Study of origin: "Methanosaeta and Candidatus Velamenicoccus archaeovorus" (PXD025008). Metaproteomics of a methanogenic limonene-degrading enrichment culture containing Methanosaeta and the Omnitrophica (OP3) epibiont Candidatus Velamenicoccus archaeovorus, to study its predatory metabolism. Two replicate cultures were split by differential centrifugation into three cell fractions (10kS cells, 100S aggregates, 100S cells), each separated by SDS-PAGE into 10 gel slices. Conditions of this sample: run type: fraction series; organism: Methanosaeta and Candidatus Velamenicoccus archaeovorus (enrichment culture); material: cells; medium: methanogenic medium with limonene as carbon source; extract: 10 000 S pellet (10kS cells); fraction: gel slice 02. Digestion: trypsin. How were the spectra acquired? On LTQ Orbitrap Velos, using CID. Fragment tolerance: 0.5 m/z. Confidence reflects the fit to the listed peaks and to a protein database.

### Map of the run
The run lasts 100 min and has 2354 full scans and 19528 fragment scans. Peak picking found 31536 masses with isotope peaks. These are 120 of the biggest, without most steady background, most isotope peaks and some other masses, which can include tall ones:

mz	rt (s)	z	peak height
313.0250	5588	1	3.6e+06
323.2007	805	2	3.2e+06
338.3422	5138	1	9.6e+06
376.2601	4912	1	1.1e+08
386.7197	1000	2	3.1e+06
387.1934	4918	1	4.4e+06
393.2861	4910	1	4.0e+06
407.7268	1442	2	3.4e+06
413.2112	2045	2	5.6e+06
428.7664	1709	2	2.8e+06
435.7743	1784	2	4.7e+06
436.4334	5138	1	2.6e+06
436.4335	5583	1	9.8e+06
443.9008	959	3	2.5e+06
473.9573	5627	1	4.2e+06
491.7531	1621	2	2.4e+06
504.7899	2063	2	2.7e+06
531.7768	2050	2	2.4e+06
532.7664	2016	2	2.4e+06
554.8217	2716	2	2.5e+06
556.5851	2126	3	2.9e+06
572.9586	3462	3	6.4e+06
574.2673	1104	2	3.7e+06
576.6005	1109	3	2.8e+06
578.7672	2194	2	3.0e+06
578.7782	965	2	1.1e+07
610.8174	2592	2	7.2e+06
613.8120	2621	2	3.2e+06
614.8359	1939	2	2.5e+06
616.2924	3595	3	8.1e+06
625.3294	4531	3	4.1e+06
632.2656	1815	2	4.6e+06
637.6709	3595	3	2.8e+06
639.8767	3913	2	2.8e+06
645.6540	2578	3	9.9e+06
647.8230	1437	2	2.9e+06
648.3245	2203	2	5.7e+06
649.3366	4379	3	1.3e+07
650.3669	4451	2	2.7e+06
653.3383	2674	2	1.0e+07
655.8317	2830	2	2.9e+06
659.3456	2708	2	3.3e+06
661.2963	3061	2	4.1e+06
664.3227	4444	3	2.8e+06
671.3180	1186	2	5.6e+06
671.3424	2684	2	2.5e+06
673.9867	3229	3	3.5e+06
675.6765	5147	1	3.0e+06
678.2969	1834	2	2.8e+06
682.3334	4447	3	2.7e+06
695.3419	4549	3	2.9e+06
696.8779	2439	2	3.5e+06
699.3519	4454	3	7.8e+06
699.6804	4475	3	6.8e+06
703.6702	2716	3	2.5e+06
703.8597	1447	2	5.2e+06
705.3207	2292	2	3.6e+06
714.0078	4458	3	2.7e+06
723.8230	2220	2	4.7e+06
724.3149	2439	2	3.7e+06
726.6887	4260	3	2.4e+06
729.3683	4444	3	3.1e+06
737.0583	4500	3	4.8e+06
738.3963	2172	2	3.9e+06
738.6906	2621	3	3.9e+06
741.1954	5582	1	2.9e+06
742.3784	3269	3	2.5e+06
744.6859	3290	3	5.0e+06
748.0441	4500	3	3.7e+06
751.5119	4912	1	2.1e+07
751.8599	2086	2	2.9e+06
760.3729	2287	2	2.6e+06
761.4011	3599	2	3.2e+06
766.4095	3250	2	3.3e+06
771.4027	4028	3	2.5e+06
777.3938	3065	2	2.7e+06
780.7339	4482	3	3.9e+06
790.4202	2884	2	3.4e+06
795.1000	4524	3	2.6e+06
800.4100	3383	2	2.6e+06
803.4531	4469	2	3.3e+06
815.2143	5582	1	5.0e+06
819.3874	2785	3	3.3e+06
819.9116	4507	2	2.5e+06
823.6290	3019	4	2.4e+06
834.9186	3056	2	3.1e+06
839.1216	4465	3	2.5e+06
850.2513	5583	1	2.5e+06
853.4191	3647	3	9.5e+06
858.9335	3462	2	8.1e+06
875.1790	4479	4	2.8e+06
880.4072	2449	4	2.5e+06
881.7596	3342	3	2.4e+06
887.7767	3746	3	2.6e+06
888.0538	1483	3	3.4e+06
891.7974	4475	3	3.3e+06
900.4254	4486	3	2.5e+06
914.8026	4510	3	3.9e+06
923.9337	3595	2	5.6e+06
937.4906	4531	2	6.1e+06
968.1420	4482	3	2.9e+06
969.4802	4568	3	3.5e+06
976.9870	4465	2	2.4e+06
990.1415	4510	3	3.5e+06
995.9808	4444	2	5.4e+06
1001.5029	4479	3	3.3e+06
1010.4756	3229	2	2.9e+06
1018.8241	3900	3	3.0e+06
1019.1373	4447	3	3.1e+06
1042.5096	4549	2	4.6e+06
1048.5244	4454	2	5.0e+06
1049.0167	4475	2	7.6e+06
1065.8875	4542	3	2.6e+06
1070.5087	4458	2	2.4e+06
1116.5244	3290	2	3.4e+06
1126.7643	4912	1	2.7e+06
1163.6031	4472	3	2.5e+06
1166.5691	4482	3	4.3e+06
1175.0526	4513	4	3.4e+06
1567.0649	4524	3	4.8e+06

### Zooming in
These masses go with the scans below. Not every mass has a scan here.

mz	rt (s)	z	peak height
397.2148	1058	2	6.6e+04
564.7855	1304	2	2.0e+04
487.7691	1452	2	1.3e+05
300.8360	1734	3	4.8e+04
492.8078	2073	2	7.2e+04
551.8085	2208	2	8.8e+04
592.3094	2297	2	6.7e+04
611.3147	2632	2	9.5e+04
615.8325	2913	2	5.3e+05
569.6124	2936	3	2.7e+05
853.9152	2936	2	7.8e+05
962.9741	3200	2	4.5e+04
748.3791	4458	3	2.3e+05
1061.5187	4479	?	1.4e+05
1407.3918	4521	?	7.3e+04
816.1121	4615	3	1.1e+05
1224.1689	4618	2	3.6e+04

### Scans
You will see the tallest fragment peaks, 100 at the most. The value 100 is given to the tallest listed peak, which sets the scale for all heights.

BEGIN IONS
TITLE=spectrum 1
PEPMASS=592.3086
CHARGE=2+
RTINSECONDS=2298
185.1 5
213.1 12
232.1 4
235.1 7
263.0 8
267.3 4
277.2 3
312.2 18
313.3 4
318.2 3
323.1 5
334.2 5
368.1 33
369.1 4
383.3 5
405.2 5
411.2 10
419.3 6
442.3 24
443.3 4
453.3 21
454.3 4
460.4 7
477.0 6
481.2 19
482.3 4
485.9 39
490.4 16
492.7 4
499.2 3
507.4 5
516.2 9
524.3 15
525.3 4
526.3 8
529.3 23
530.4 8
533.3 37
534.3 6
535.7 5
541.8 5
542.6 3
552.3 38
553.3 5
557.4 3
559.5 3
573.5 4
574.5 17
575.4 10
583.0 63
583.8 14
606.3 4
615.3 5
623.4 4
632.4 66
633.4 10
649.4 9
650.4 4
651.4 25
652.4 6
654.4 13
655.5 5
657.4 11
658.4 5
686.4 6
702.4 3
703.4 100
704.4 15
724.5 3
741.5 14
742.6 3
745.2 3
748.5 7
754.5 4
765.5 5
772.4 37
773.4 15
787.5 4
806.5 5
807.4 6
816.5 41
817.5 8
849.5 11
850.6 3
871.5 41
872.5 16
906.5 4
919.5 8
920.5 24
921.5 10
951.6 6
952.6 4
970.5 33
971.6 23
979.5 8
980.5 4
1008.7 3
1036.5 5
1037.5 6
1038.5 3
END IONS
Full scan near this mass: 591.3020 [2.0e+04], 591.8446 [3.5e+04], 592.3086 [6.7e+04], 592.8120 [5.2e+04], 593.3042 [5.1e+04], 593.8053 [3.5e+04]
Ranking:
#1 FGYLAVNTGNK: 0.99
Ions assigned: y3 at 318.2; y4 at 419.3; y5 at 533.3; y6 at 632.4; y7 at 703.4; y8 at 816.5; y9 at 979.5; y9++ at 490.4; y10 at 1036.5; b3 at 368.1; b4 at 481.2; b5 at 552.3; b6 at 651.4; b7 at 765.5; b10 at 1037.5; y5-NH3 at 516.2; y6-NH3 at 615.3; y7-NH3 at 686.4; b8-NH3 at 849.5; b9-NH3 at 906.5; a4 at 453.3; a5 at 524.3; precursor-H2O++ at 583.0; b3 iso1 at 369.1; b4 iso1 at 482.3; b5 iso1 at 553.3; b6 iso1 at 652.4; y7 iso1 at 704.4; y8 iso1 at 817.5; b8-NH3 iso1 at 850.6; y9 iso1 at 980.5; b10 iso1 at 1038.5

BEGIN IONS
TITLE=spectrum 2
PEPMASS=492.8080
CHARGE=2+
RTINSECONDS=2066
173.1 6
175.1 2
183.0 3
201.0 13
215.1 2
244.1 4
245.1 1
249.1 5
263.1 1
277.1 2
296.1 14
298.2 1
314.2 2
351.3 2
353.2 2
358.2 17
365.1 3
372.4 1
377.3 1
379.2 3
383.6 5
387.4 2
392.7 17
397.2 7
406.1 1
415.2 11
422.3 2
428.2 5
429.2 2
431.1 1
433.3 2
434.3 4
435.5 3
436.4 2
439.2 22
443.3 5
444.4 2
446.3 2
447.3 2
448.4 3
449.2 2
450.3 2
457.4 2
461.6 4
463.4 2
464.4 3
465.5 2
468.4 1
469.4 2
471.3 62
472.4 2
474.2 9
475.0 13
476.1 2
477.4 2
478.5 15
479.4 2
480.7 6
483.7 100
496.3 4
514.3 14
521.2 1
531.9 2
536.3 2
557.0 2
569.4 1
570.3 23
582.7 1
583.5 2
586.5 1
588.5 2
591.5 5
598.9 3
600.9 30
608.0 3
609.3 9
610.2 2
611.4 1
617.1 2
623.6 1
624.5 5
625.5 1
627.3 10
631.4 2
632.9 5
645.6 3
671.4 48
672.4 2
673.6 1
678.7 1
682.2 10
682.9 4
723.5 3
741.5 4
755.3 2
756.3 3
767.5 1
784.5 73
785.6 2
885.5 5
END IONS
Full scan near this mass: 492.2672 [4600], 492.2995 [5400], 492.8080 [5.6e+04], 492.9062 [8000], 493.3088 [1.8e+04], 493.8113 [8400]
Ranking:
#1 VTLTVINPK: 0.99
Ions assigned: y2 at 244.1; y3 at 358.2; y4 at 471.3; y5 at 570.3; y6 at 671.4; y7 at 784.5; y7++ at 392.7; y8 at 885.5; y8++ at 443.3; b2 at 201.0; b4 at 415.2; b5 at 514.3; b6 at 627.3; b7 at 741.5; b2-H2O at 183.0; b3-H2O at 296.1; b4-H2O at 397.2; b5-H2O at 496.3; b6-H2O at 609.3; a2 at 173.1; precursor-H2O++ at 483.7; y4 iso1 at 472.4; b6-H2O iso1 at 610.2; y6 iso1 at 672.4; y7 iso1 at 785.6

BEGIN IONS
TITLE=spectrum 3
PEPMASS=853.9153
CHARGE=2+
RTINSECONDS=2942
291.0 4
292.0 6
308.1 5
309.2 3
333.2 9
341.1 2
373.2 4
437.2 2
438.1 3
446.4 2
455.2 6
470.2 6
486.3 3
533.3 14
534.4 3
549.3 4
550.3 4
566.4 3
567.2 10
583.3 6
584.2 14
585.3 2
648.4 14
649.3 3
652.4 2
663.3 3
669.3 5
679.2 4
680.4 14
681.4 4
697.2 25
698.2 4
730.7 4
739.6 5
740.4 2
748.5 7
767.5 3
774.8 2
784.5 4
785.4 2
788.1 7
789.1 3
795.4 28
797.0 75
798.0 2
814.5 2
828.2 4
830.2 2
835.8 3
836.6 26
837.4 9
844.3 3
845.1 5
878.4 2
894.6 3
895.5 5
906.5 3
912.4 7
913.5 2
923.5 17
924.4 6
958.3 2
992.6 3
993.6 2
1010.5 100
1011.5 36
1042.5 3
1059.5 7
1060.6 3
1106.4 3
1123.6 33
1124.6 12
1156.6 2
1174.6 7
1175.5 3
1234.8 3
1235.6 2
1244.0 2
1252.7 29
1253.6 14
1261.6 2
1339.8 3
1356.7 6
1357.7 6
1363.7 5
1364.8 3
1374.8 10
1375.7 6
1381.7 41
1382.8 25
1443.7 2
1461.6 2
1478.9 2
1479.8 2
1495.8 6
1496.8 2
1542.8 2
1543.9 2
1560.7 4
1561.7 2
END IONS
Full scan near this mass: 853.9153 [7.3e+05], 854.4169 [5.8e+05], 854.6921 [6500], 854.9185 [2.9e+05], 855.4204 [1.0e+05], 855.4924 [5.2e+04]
Ranking:
#1 NPNEEISQFDSISVK: 0.99
Ions assigned: y3 at 333.2; y4 at 446.4; y5 at 533.3; y6 at 648.4; y7 at 795.4; y8 at 923.5; y9 at 1010.5; y10 at 1123.6; y11 at 1252.7; y12 at 1381.7; y13 at 1495.8; y13++ at 748.5; y14++ at 797.0; b4 at 455.2; b5 at 584.2; b6 at 697.2; b8 at 912.4; b9 at 1059.5; b10 at 1174.6; b11 at 1261.6; b12 at 1374.8; b13 at 1461.6; b14 at 1560.7; y8-NH3 at 906.5; y9-H2O at 992.6; y12-H2O at 1363.7; b3-H2O at 308.1; b4-NH3 at 438.1; b5-H2O at 566.4; b5-NH3 at 567.2; b6-H2O at 679.2; b6-NH3 at 680.4; b9-NH3 at 1042.5; b12-H2O at 1356.7; b12-NH3 at 1357.7; b13-H2O at 1443.7; a6 at 669.3; precursor-H2O++ at 845.1; y5 iso1 at 534.4; b5 iso1 at 585.3; y6 iso1 at 649.3; b6-NH3 iso1 at 681.4; b6 iso1 at 698.2; b8 iso1 at 913.5; y8 iso1 at 924.4; y9 iso1 at 1011.5; b9 iso1 at 1060.6; y10 iso1 at 1124.6; b10 iso1 at 1175.5; y11 iso1 at 1253.6; b12 iso1 at 1375.7; y12 iso1 at 1382.8; y13 iso1 at 1496.8; b14 iso1 at 1561.7

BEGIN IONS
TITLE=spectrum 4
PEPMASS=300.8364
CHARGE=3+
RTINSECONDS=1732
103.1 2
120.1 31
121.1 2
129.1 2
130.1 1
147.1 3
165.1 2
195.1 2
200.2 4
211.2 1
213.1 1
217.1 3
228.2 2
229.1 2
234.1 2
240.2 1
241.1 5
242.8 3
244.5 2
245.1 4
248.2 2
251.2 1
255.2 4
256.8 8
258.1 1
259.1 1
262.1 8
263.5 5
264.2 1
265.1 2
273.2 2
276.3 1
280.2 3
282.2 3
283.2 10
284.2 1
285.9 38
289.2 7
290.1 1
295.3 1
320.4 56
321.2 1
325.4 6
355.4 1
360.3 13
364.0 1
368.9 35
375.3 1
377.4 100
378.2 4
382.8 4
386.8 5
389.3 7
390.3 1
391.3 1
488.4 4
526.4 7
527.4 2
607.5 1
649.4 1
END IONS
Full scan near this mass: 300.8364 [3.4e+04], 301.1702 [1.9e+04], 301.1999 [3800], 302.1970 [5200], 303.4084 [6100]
Ranking:
#1 FNIHLEK: 0.99
Ions assigned: y1 at 147.1; y3 at 389.3; y4 at 526.4; y5++ at 320.4; y6++ at 377.4; b2 at 262.1; b4++ at 256.8; y1-H2O at 129.1; b2-NH3 at 245.1; a2 at 234.1; Imm-F at 120.1; y3 iso1 at 390.3; y4 iso1 at 527.4

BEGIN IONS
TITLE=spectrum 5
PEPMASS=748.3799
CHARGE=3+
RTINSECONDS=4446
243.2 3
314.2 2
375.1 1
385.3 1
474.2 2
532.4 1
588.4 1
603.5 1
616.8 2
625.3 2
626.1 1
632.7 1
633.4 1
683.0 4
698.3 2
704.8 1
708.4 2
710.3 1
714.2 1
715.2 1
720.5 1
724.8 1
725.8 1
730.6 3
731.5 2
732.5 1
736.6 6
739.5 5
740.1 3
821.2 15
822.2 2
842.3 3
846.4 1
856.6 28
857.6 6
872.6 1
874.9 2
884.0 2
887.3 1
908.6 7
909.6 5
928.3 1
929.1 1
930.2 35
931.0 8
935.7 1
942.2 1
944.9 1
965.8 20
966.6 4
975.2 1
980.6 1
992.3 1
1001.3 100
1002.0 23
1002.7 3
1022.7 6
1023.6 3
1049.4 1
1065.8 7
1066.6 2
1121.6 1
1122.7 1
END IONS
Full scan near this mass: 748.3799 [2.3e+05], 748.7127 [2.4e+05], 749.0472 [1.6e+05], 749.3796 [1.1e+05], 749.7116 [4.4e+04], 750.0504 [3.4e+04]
Ranking:
#1 LEAAFAYITESSSYIAHELK: 0.99
Ions assigned: y12++ at 683.0; y13++ at 739.5; y14++ at 821.2; y15++ at 856.6; y16++ at 930.2; y17++ at 965.8; y18++ at 1001.3; y19++ at 1065.8; b3 at 314.2; y13-H2O++ at 730.6

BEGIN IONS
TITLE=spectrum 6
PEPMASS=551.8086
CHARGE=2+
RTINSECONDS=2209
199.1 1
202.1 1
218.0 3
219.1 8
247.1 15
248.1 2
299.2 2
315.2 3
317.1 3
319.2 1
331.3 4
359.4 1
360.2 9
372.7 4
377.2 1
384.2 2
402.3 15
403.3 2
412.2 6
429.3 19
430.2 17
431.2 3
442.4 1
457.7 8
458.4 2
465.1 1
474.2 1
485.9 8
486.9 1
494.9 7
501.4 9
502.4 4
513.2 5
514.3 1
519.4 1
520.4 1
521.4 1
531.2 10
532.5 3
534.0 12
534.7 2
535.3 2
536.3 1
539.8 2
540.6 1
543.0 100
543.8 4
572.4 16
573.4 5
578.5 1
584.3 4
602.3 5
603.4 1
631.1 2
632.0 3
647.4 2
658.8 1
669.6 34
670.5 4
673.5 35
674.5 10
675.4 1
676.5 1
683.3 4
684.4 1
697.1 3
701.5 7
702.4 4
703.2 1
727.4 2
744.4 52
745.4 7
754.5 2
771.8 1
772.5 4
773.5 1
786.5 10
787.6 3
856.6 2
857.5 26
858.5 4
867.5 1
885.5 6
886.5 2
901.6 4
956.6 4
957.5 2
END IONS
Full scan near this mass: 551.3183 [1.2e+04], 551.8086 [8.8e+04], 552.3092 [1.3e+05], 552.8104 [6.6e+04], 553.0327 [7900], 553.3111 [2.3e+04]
Ranking:
#1 GGSDLTAVALAK: 0.99
Ions assigned: y2 at 218.0; y3 at 331.3; y4 at 402.3; y5 at 501.4; y6 at 572.4; y7 at 673.5; y8 at 786.5; y9 at 901.6; y10++ at 494.9; b4 at 317.1; b5 at 430.2; b6 at 531.2; b7 at 602.3; b8 at 701.5; b9 at 772.5; b10 at 885.5; b11 at 956.6; b4-H2O at 299.2; b5-H2O at 412.2; b6-H2O at 513.2; b7-H2O at 584.3; b8-H2O at 683.3; a9 at 744.4; a10 at 857.5; precursor-H2O++ at 543.0; y4 iso1 at 403.3; b5 iso1 at 431.2; y5 iso1 at 502.4; b6-H2O iso1 at 514.3; y6 iso1 at 573.4; b7 iso1 at 603.4; y7 iso1 at 674.5; b8-H2O iso1 at 684.4; b8 iso1 at 702.4; b9 iso1 at 773.5; y8 iso1 at 787.6; b10 iso1 at 886.5; b11 iso1 at 957.5

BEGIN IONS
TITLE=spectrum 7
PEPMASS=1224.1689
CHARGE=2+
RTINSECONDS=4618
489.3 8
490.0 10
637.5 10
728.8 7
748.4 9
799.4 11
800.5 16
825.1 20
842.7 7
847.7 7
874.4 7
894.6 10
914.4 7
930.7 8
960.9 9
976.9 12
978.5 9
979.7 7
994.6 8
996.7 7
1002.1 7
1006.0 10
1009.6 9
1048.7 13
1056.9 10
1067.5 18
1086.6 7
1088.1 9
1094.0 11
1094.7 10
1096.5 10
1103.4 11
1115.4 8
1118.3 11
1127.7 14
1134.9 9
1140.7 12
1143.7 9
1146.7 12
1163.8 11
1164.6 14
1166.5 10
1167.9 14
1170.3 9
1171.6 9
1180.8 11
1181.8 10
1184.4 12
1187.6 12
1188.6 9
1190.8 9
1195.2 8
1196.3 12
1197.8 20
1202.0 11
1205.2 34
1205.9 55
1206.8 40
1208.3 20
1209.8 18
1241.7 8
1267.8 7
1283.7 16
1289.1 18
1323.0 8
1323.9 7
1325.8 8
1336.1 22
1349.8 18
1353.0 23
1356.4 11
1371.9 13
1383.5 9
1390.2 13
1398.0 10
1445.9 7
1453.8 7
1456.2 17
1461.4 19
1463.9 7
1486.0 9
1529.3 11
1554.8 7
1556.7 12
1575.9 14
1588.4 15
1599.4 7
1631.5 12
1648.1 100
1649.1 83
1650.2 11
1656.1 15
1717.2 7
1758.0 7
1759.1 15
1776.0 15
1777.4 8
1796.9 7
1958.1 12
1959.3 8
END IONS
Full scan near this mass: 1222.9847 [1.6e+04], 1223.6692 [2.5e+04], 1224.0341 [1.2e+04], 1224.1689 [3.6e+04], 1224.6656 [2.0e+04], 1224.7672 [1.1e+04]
Ranking:
#1 SNDLQLQPLDLSQFVIVLFEK as its M+1 isotope: 0.50
Ions assigned: y6 at 748.4; y7 at 847.7; y8 at 994.6; y10 at 1209.8; y11 at 1323.0; y14 at 1648.1; y15 at 1776.0; b7 at 799.4; b9 at 1009.6; y15-H2O at 1758.0; y15-NH3 at 1759.1; y11 iso1 at 1323.9; y14 iso1 at 1649.1

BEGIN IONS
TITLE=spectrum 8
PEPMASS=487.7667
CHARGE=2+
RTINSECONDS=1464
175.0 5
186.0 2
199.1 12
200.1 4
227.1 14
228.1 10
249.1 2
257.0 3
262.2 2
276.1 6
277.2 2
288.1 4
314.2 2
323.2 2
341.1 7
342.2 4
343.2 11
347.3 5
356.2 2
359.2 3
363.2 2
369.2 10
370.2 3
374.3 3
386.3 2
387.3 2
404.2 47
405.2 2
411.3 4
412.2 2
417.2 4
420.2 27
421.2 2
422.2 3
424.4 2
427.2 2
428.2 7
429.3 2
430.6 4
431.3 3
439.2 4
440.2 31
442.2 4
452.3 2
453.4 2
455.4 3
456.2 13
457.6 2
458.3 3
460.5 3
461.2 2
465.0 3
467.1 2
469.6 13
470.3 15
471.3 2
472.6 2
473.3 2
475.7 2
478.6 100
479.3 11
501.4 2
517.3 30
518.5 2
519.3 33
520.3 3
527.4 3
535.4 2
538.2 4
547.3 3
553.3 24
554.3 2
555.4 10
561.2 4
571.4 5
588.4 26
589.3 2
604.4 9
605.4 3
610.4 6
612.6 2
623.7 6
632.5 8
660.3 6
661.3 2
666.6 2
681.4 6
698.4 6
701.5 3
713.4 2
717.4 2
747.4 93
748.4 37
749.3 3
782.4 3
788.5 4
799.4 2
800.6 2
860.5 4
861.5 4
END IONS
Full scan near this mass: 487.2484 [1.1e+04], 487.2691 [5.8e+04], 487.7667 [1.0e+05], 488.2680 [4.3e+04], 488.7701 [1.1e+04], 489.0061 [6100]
Ranking:
#1 LNDIVGTSR: 0.99
Ions assigned: y1 at 175.0; y2 at 262.2; y3 at 363.2; y4 at 420.2; y5 at 519.3; y7 at 747.4; y8 at 861.5; b2 at 228.1; b3 at 343.2; b4 at 456.2; b5 at 555.4; b8 at 800.6; b4-NH3 at 439.2; b5-NH3 at 538.2; b8-H2O at 782.4; precursor-H2O++ at 478.6; y4 iso1 at 421.2; y5 iso1 at 520.3; y7 iso1 at 748.4

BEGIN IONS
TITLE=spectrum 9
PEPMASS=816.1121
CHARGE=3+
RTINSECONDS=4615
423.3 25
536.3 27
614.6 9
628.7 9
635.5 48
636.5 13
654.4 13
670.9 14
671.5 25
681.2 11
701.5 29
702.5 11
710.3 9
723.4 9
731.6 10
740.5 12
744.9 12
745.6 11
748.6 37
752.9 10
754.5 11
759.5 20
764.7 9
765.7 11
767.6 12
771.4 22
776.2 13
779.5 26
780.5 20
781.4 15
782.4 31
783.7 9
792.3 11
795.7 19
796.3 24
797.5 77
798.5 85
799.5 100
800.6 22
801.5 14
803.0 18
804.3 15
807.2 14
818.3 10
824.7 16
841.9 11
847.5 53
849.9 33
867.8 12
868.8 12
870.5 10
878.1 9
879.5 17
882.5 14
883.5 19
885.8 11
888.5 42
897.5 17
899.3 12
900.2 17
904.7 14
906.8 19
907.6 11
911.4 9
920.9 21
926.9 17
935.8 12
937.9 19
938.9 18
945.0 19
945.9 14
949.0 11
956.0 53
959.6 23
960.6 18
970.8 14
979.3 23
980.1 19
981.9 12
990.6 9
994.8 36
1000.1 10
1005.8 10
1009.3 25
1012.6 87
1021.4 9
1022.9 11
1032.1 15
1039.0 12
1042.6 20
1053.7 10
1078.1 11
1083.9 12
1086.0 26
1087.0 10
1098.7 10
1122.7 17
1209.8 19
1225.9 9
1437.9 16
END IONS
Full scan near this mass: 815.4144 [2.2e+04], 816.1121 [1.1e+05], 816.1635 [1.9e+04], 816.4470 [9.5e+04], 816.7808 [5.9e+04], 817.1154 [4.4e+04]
Ranking:
#1 SNDLQLQPLDLSQFVIVLFEK: 0.99
Ions assigned: y3 at 423.3; y4 at 536.3; y5 at 635.5; y6 at 748.6; y7 at 847.5; y8 at 994.8; y9 at 1122.7; y10 at 1209.8; y12 at 1437.9; y13++ at 776.2; y14++ at 824.7; y15++ at 888.5; y17++ at 1009.3; b6 at 671.5; b7 at 799.5; b15++ at 849.9; b16++ at 906.8; b17++ at 956.0; b18++ at 1012.6; b7-NH3 at 782.4; b8-NH3 or y15-H2O++ at 879.5; y5 iso1 at 636.5

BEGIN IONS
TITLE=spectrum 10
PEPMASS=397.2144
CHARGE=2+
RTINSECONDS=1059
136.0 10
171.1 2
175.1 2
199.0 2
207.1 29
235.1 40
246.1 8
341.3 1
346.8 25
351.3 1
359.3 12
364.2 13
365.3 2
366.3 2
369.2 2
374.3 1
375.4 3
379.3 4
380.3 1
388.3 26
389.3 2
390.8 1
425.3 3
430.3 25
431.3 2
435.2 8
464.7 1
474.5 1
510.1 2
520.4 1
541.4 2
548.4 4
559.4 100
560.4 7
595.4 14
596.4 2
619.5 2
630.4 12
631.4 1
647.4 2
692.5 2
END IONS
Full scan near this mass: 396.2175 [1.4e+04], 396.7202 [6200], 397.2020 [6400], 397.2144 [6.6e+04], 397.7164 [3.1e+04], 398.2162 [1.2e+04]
Ranking:
#1 YAEAIAR: 0.99
Ions assigned: y2 at 246.1; y3 at 359.3; y4 at 430.3; y5 at 559.4; y6 at 630.4; b2 at 235.1; b3 at 364.2; b4 at 435.2; b5 at 548.4; a2 at 207.1; precursor-H2O++ at 388.3; b3 iso1 at 365.3; y4 iso1 at 431.3; y5 iso1 at 560.4; y6 iso1 at 631.4

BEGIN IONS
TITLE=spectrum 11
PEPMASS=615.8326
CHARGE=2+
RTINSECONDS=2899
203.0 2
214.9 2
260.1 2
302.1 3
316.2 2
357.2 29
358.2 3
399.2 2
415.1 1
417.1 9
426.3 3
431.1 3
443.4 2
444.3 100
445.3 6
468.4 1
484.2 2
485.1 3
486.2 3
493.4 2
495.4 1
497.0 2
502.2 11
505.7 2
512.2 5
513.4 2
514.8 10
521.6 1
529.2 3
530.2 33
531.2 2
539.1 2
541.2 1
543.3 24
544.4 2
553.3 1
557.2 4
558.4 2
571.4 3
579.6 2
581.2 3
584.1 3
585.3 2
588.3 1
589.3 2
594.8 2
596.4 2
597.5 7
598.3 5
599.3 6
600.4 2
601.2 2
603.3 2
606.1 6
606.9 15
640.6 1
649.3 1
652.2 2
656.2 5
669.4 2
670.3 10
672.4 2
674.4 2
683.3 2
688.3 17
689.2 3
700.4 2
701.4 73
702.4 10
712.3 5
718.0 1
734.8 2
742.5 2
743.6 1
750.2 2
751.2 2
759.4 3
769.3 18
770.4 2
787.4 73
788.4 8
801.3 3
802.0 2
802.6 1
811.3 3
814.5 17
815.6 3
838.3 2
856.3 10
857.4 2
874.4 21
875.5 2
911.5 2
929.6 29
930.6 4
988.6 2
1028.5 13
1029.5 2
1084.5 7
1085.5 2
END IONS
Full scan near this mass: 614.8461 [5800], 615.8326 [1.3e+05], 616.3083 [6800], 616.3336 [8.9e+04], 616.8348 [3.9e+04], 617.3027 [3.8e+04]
Ranking:
#1 SDVDLSAVSPLK: 0.99
Ions assigned: y3 at 357.2; y4 at 444.3; y5 at 543.3; y7 at 701.4; y8 at 814.5; y9 at 929.6; y10 at 1028.5; y10++ at 514.8; b2 at 203.0; b3 at 302.1; b4 at 417.1; b5 at 530.2; b7 at 688.3; b8 at 787.4; b9 at 874.4; b11 at 1084.5; y4-H2O at 426.3; y6-H2O at 596.4; y7-H2O at 683.3; b4-H2O at 399.2; b5-H2O at 512.2; b6-H2O at 599.3; b7-H2O at 670.3; b8-H2O at 769.3; b9-H2O at 856.3; a5 at 502.2; a6 at 589.3; precursor-H2O++ at 606.9; y3 iso1 at 358.2; y4 iso1 at 445.3; b5 iso1 at 531.2; y5 iso1 at 544.4; b6-H2O iso1 at 600.4; b7 iso1 at 689.2; y7 iso1 at 702.4; b8-H2O iso1 at 770.4; b8 iso1 at 788.4; y8 iso1 at 815.6; b9-H2O iso1 at 857.4; b9 iso1 at 875.5; y9 iso1 at 930.6; y10 iso1 at 1029.5; b11 iso1 at 1085.5

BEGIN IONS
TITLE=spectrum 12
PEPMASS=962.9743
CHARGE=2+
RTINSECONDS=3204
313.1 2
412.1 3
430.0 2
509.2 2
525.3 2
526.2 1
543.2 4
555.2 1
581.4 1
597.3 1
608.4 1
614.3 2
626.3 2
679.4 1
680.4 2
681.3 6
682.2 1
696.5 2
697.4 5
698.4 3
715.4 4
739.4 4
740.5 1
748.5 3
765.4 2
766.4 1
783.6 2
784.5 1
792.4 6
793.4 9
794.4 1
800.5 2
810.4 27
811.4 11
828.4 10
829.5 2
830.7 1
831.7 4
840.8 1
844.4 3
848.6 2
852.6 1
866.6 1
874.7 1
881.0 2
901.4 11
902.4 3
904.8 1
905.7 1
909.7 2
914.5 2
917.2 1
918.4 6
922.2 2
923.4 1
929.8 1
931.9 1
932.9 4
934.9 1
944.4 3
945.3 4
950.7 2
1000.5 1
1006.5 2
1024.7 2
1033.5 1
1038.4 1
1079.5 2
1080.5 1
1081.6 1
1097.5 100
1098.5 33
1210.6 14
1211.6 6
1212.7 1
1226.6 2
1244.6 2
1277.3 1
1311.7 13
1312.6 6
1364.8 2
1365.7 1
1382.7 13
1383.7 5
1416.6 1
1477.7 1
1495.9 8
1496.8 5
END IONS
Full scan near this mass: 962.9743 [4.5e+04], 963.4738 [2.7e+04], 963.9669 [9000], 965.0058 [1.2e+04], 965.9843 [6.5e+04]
Ranking:
#1 NDTVIATLPVGYGDGYNR: 0.99
Ions assigned: y4 at 509.2; y6 at 681.3; y7 at 844.4; y8 at 901.4; y10 at 1097.5; y11 at 1210.6; y12 at 1311.7; y13 at 1382.7; y14 at 1495.9; y14++ at 748.5; b5 at 543.2; b6 at 614.3; b7 at 715.4; b8 at 828.4; y10-H2O at 1079.5; y14-H2O++ at 739.4; b4-H2O at 412.1; b7-H2O at 697.4; b8-H2O at 810.4; y6 iso1 at 682.2; b8 iso1 at 829.5; y8 iso1 at 902.4; y10 iso1 at 1098.5; y11 iso1 at 1211.6; y12 iso1 at 1312.6; y13 iso1 at 1383.7; y14 iso1 at 1496.8

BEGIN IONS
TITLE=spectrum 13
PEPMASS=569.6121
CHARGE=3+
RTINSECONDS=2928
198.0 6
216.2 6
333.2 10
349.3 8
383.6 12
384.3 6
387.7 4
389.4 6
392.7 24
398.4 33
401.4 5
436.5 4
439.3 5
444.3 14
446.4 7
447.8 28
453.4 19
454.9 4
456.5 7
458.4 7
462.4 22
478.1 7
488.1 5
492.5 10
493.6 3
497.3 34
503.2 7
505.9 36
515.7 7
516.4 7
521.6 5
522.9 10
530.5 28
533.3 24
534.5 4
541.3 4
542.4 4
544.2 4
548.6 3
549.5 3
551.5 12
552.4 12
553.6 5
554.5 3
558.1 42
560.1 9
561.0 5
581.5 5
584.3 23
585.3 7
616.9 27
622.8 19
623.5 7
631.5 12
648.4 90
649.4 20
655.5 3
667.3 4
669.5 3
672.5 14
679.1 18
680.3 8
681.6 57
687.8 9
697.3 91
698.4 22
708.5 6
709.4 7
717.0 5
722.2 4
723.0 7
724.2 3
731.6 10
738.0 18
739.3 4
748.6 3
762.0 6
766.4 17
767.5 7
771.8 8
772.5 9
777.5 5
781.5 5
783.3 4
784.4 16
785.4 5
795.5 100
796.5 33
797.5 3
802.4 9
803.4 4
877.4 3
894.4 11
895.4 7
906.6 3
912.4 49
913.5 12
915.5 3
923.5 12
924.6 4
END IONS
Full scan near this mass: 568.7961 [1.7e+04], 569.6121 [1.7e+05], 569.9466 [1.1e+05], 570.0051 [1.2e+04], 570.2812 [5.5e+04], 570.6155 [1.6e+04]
Same neutral mass as scan 3, at another charge and at about the same time. Recurring here: that scan's b6, b8, y3, y4, y5, y6, y7 and y8.
Ranking:
#1 NPNEEISQFDSISVK: 0.99
Ions assigned: y3 at 333.2; y4 at 446.4; y5 at 533.3; y6 at 648.4; y7 at 795.5; y7++ at 398.4; y8 at 923.5; y8++ at 462.4; y9++ at 505.9; b5 at 584.3; b6 at 697.3; b7 at 784.4; b7++ at 392.7; b8 at 912.4; b9++ at 530.5; b11++ at 631.5; b12++ at 687.8; b13++ at 731.6; y5-NH3 at 516.4; y8-H2O++ at 453.4; b7-H2O at 766.4; b8-H2O at 894.4; b8-H2O++ at 447.8; b12-H2O++ at 679.1; y5 iso1 at 534.5; b5 iso1 at 585.3; y6 iso1 at 649.4; b6 iso1 at 698.4; b7-H2O iso1 at 767.5; b7 iso1 at 785.4; y7 iso1 at 796.5; b8 iso1 at 913.5; y8 iso1 at 924.6

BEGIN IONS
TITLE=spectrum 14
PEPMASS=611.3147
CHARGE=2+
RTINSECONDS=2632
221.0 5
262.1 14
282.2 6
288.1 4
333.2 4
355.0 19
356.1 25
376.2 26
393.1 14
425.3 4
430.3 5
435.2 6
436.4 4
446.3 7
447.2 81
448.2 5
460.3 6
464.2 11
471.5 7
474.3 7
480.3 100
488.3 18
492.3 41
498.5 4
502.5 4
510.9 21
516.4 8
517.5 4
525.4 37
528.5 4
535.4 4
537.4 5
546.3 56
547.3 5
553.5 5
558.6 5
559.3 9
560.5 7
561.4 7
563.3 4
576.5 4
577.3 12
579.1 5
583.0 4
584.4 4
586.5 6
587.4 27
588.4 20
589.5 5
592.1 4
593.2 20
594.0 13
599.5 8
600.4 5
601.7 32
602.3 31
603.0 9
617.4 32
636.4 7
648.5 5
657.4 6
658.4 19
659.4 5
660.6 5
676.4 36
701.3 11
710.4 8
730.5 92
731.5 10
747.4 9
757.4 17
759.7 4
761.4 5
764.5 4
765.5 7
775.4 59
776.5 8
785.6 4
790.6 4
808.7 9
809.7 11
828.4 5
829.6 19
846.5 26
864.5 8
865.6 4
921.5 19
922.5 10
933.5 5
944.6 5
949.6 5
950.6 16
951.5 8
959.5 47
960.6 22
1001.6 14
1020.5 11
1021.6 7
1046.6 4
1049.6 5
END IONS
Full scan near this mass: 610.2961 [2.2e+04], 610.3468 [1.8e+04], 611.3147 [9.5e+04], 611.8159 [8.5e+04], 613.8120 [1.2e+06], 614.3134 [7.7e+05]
Ranking:
#1 GYGDVLAVANSR: 0.99
Ions assigned: y2 at 262.1; y3 at 376.2; y4 at 447.2; y5 at 546.3; y6 at 617.4; y7 at 730.5; y8 at 829.6; y9 at 944.6; y10 at 1001.6; b4 at 393.1; b5 at 492.3; b7 at 676.4; b8 at 775.4; b9 at 846.5; y4-NH3 at 430.3; b5-H2O at 474.3; b6-H2O at 587.4; b7-H2O at 658.4; b8-H2O at 757.4; b9-H2O at 828.4; a5 at 464.2; a6 at 577.3; precursor-H2O++ at 602.3; y4 iso1 at 448.2; y5 iso1 at 547.3; b7-H2O iso1 at 659.4; y7 iso1 at 731.5; b8 iso1 at 776.5

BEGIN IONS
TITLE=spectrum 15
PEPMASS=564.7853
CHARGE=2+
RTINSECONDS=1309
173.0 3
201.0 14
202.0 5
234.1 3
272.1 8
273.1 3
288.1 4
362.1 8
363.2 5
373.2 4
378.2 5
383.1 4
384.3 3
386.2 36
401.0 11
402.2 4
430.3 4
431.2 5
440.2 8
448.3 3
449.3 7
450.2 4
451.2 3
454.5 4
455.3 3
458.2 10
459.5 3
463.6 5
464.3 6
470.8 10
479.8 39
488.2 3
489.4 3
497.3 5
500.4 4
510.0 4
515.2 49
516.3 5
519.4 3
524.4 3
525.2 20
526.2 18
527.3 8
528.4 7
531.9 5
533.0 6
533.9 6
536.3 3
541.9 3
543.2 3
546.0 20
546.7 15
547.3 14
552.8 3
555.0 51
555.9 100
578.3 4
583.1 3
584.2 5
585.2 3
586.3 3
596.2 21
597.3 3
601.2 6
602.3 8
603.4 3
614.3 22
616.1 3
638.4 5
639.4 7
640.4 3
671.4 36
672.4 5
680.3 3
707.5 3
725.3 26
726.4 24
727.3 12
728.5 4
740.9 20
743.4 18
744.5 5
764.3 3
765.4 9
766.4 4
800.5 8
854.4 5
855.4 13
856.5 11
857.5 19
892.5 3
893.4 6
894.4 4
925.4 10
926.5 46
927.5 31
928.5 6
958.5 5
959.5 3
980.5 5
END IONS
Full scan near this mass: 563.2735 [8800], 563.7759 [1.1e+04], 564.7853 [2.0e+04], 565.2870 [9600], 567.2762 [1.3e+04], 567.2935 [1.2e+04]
Ranking:
#1 GLTGEGVEPNR: 0.99
Ions assigned: y3 at 386.2; y6 at 671.4; y7++ at 401.0; y8 at 857.5; y9 at 958.5; y9++ at 479.8; b5 at 458.2; b8 at 743.4; y9-H2O++ at 470.8; b5-H2O at 440.2; b8-H2O at 725.3; y4 or b6 at 515.2; b7-H2O or y5-H2O at 596.2; y5 or b7 at 614.3; precursor-H2O++ at 555.9; y6 iso1 at 672.4; b8 iso1 at 744.5; y9 iso1 at 959.5

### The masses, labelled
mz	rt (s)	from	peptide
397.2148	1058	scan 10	YAEAIAR
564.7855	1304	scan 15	GLTGEGVEPNR
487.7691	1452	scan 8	LNDIVGTSR
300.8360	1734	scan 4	FNIHLEK
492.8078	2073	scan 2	VTLTVINPK
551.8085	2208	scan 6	GGSDLTAVALAK
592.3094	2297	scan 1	FGYLAVNTGNK
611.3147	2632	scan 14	GYGDVLAVANSR
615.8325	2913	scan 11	SDVDLSAVSPLK
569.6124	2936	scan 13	NPNEEISQFDSISVK
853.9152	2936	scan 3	NPNEEISQFDSISVK
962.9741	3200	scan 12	NDTVIATLPVGYGDGYNR
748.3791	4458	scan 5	LEAAFAYITESSSYIAHELK
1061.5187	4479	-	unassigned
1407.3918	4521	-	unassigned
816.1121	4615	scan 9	SNDLQLQPLDLSQFVIVLFEK
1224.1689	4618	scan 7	SNDLQLQPLDLSQFVIVLFEK as its M+1 isotope (uncertain)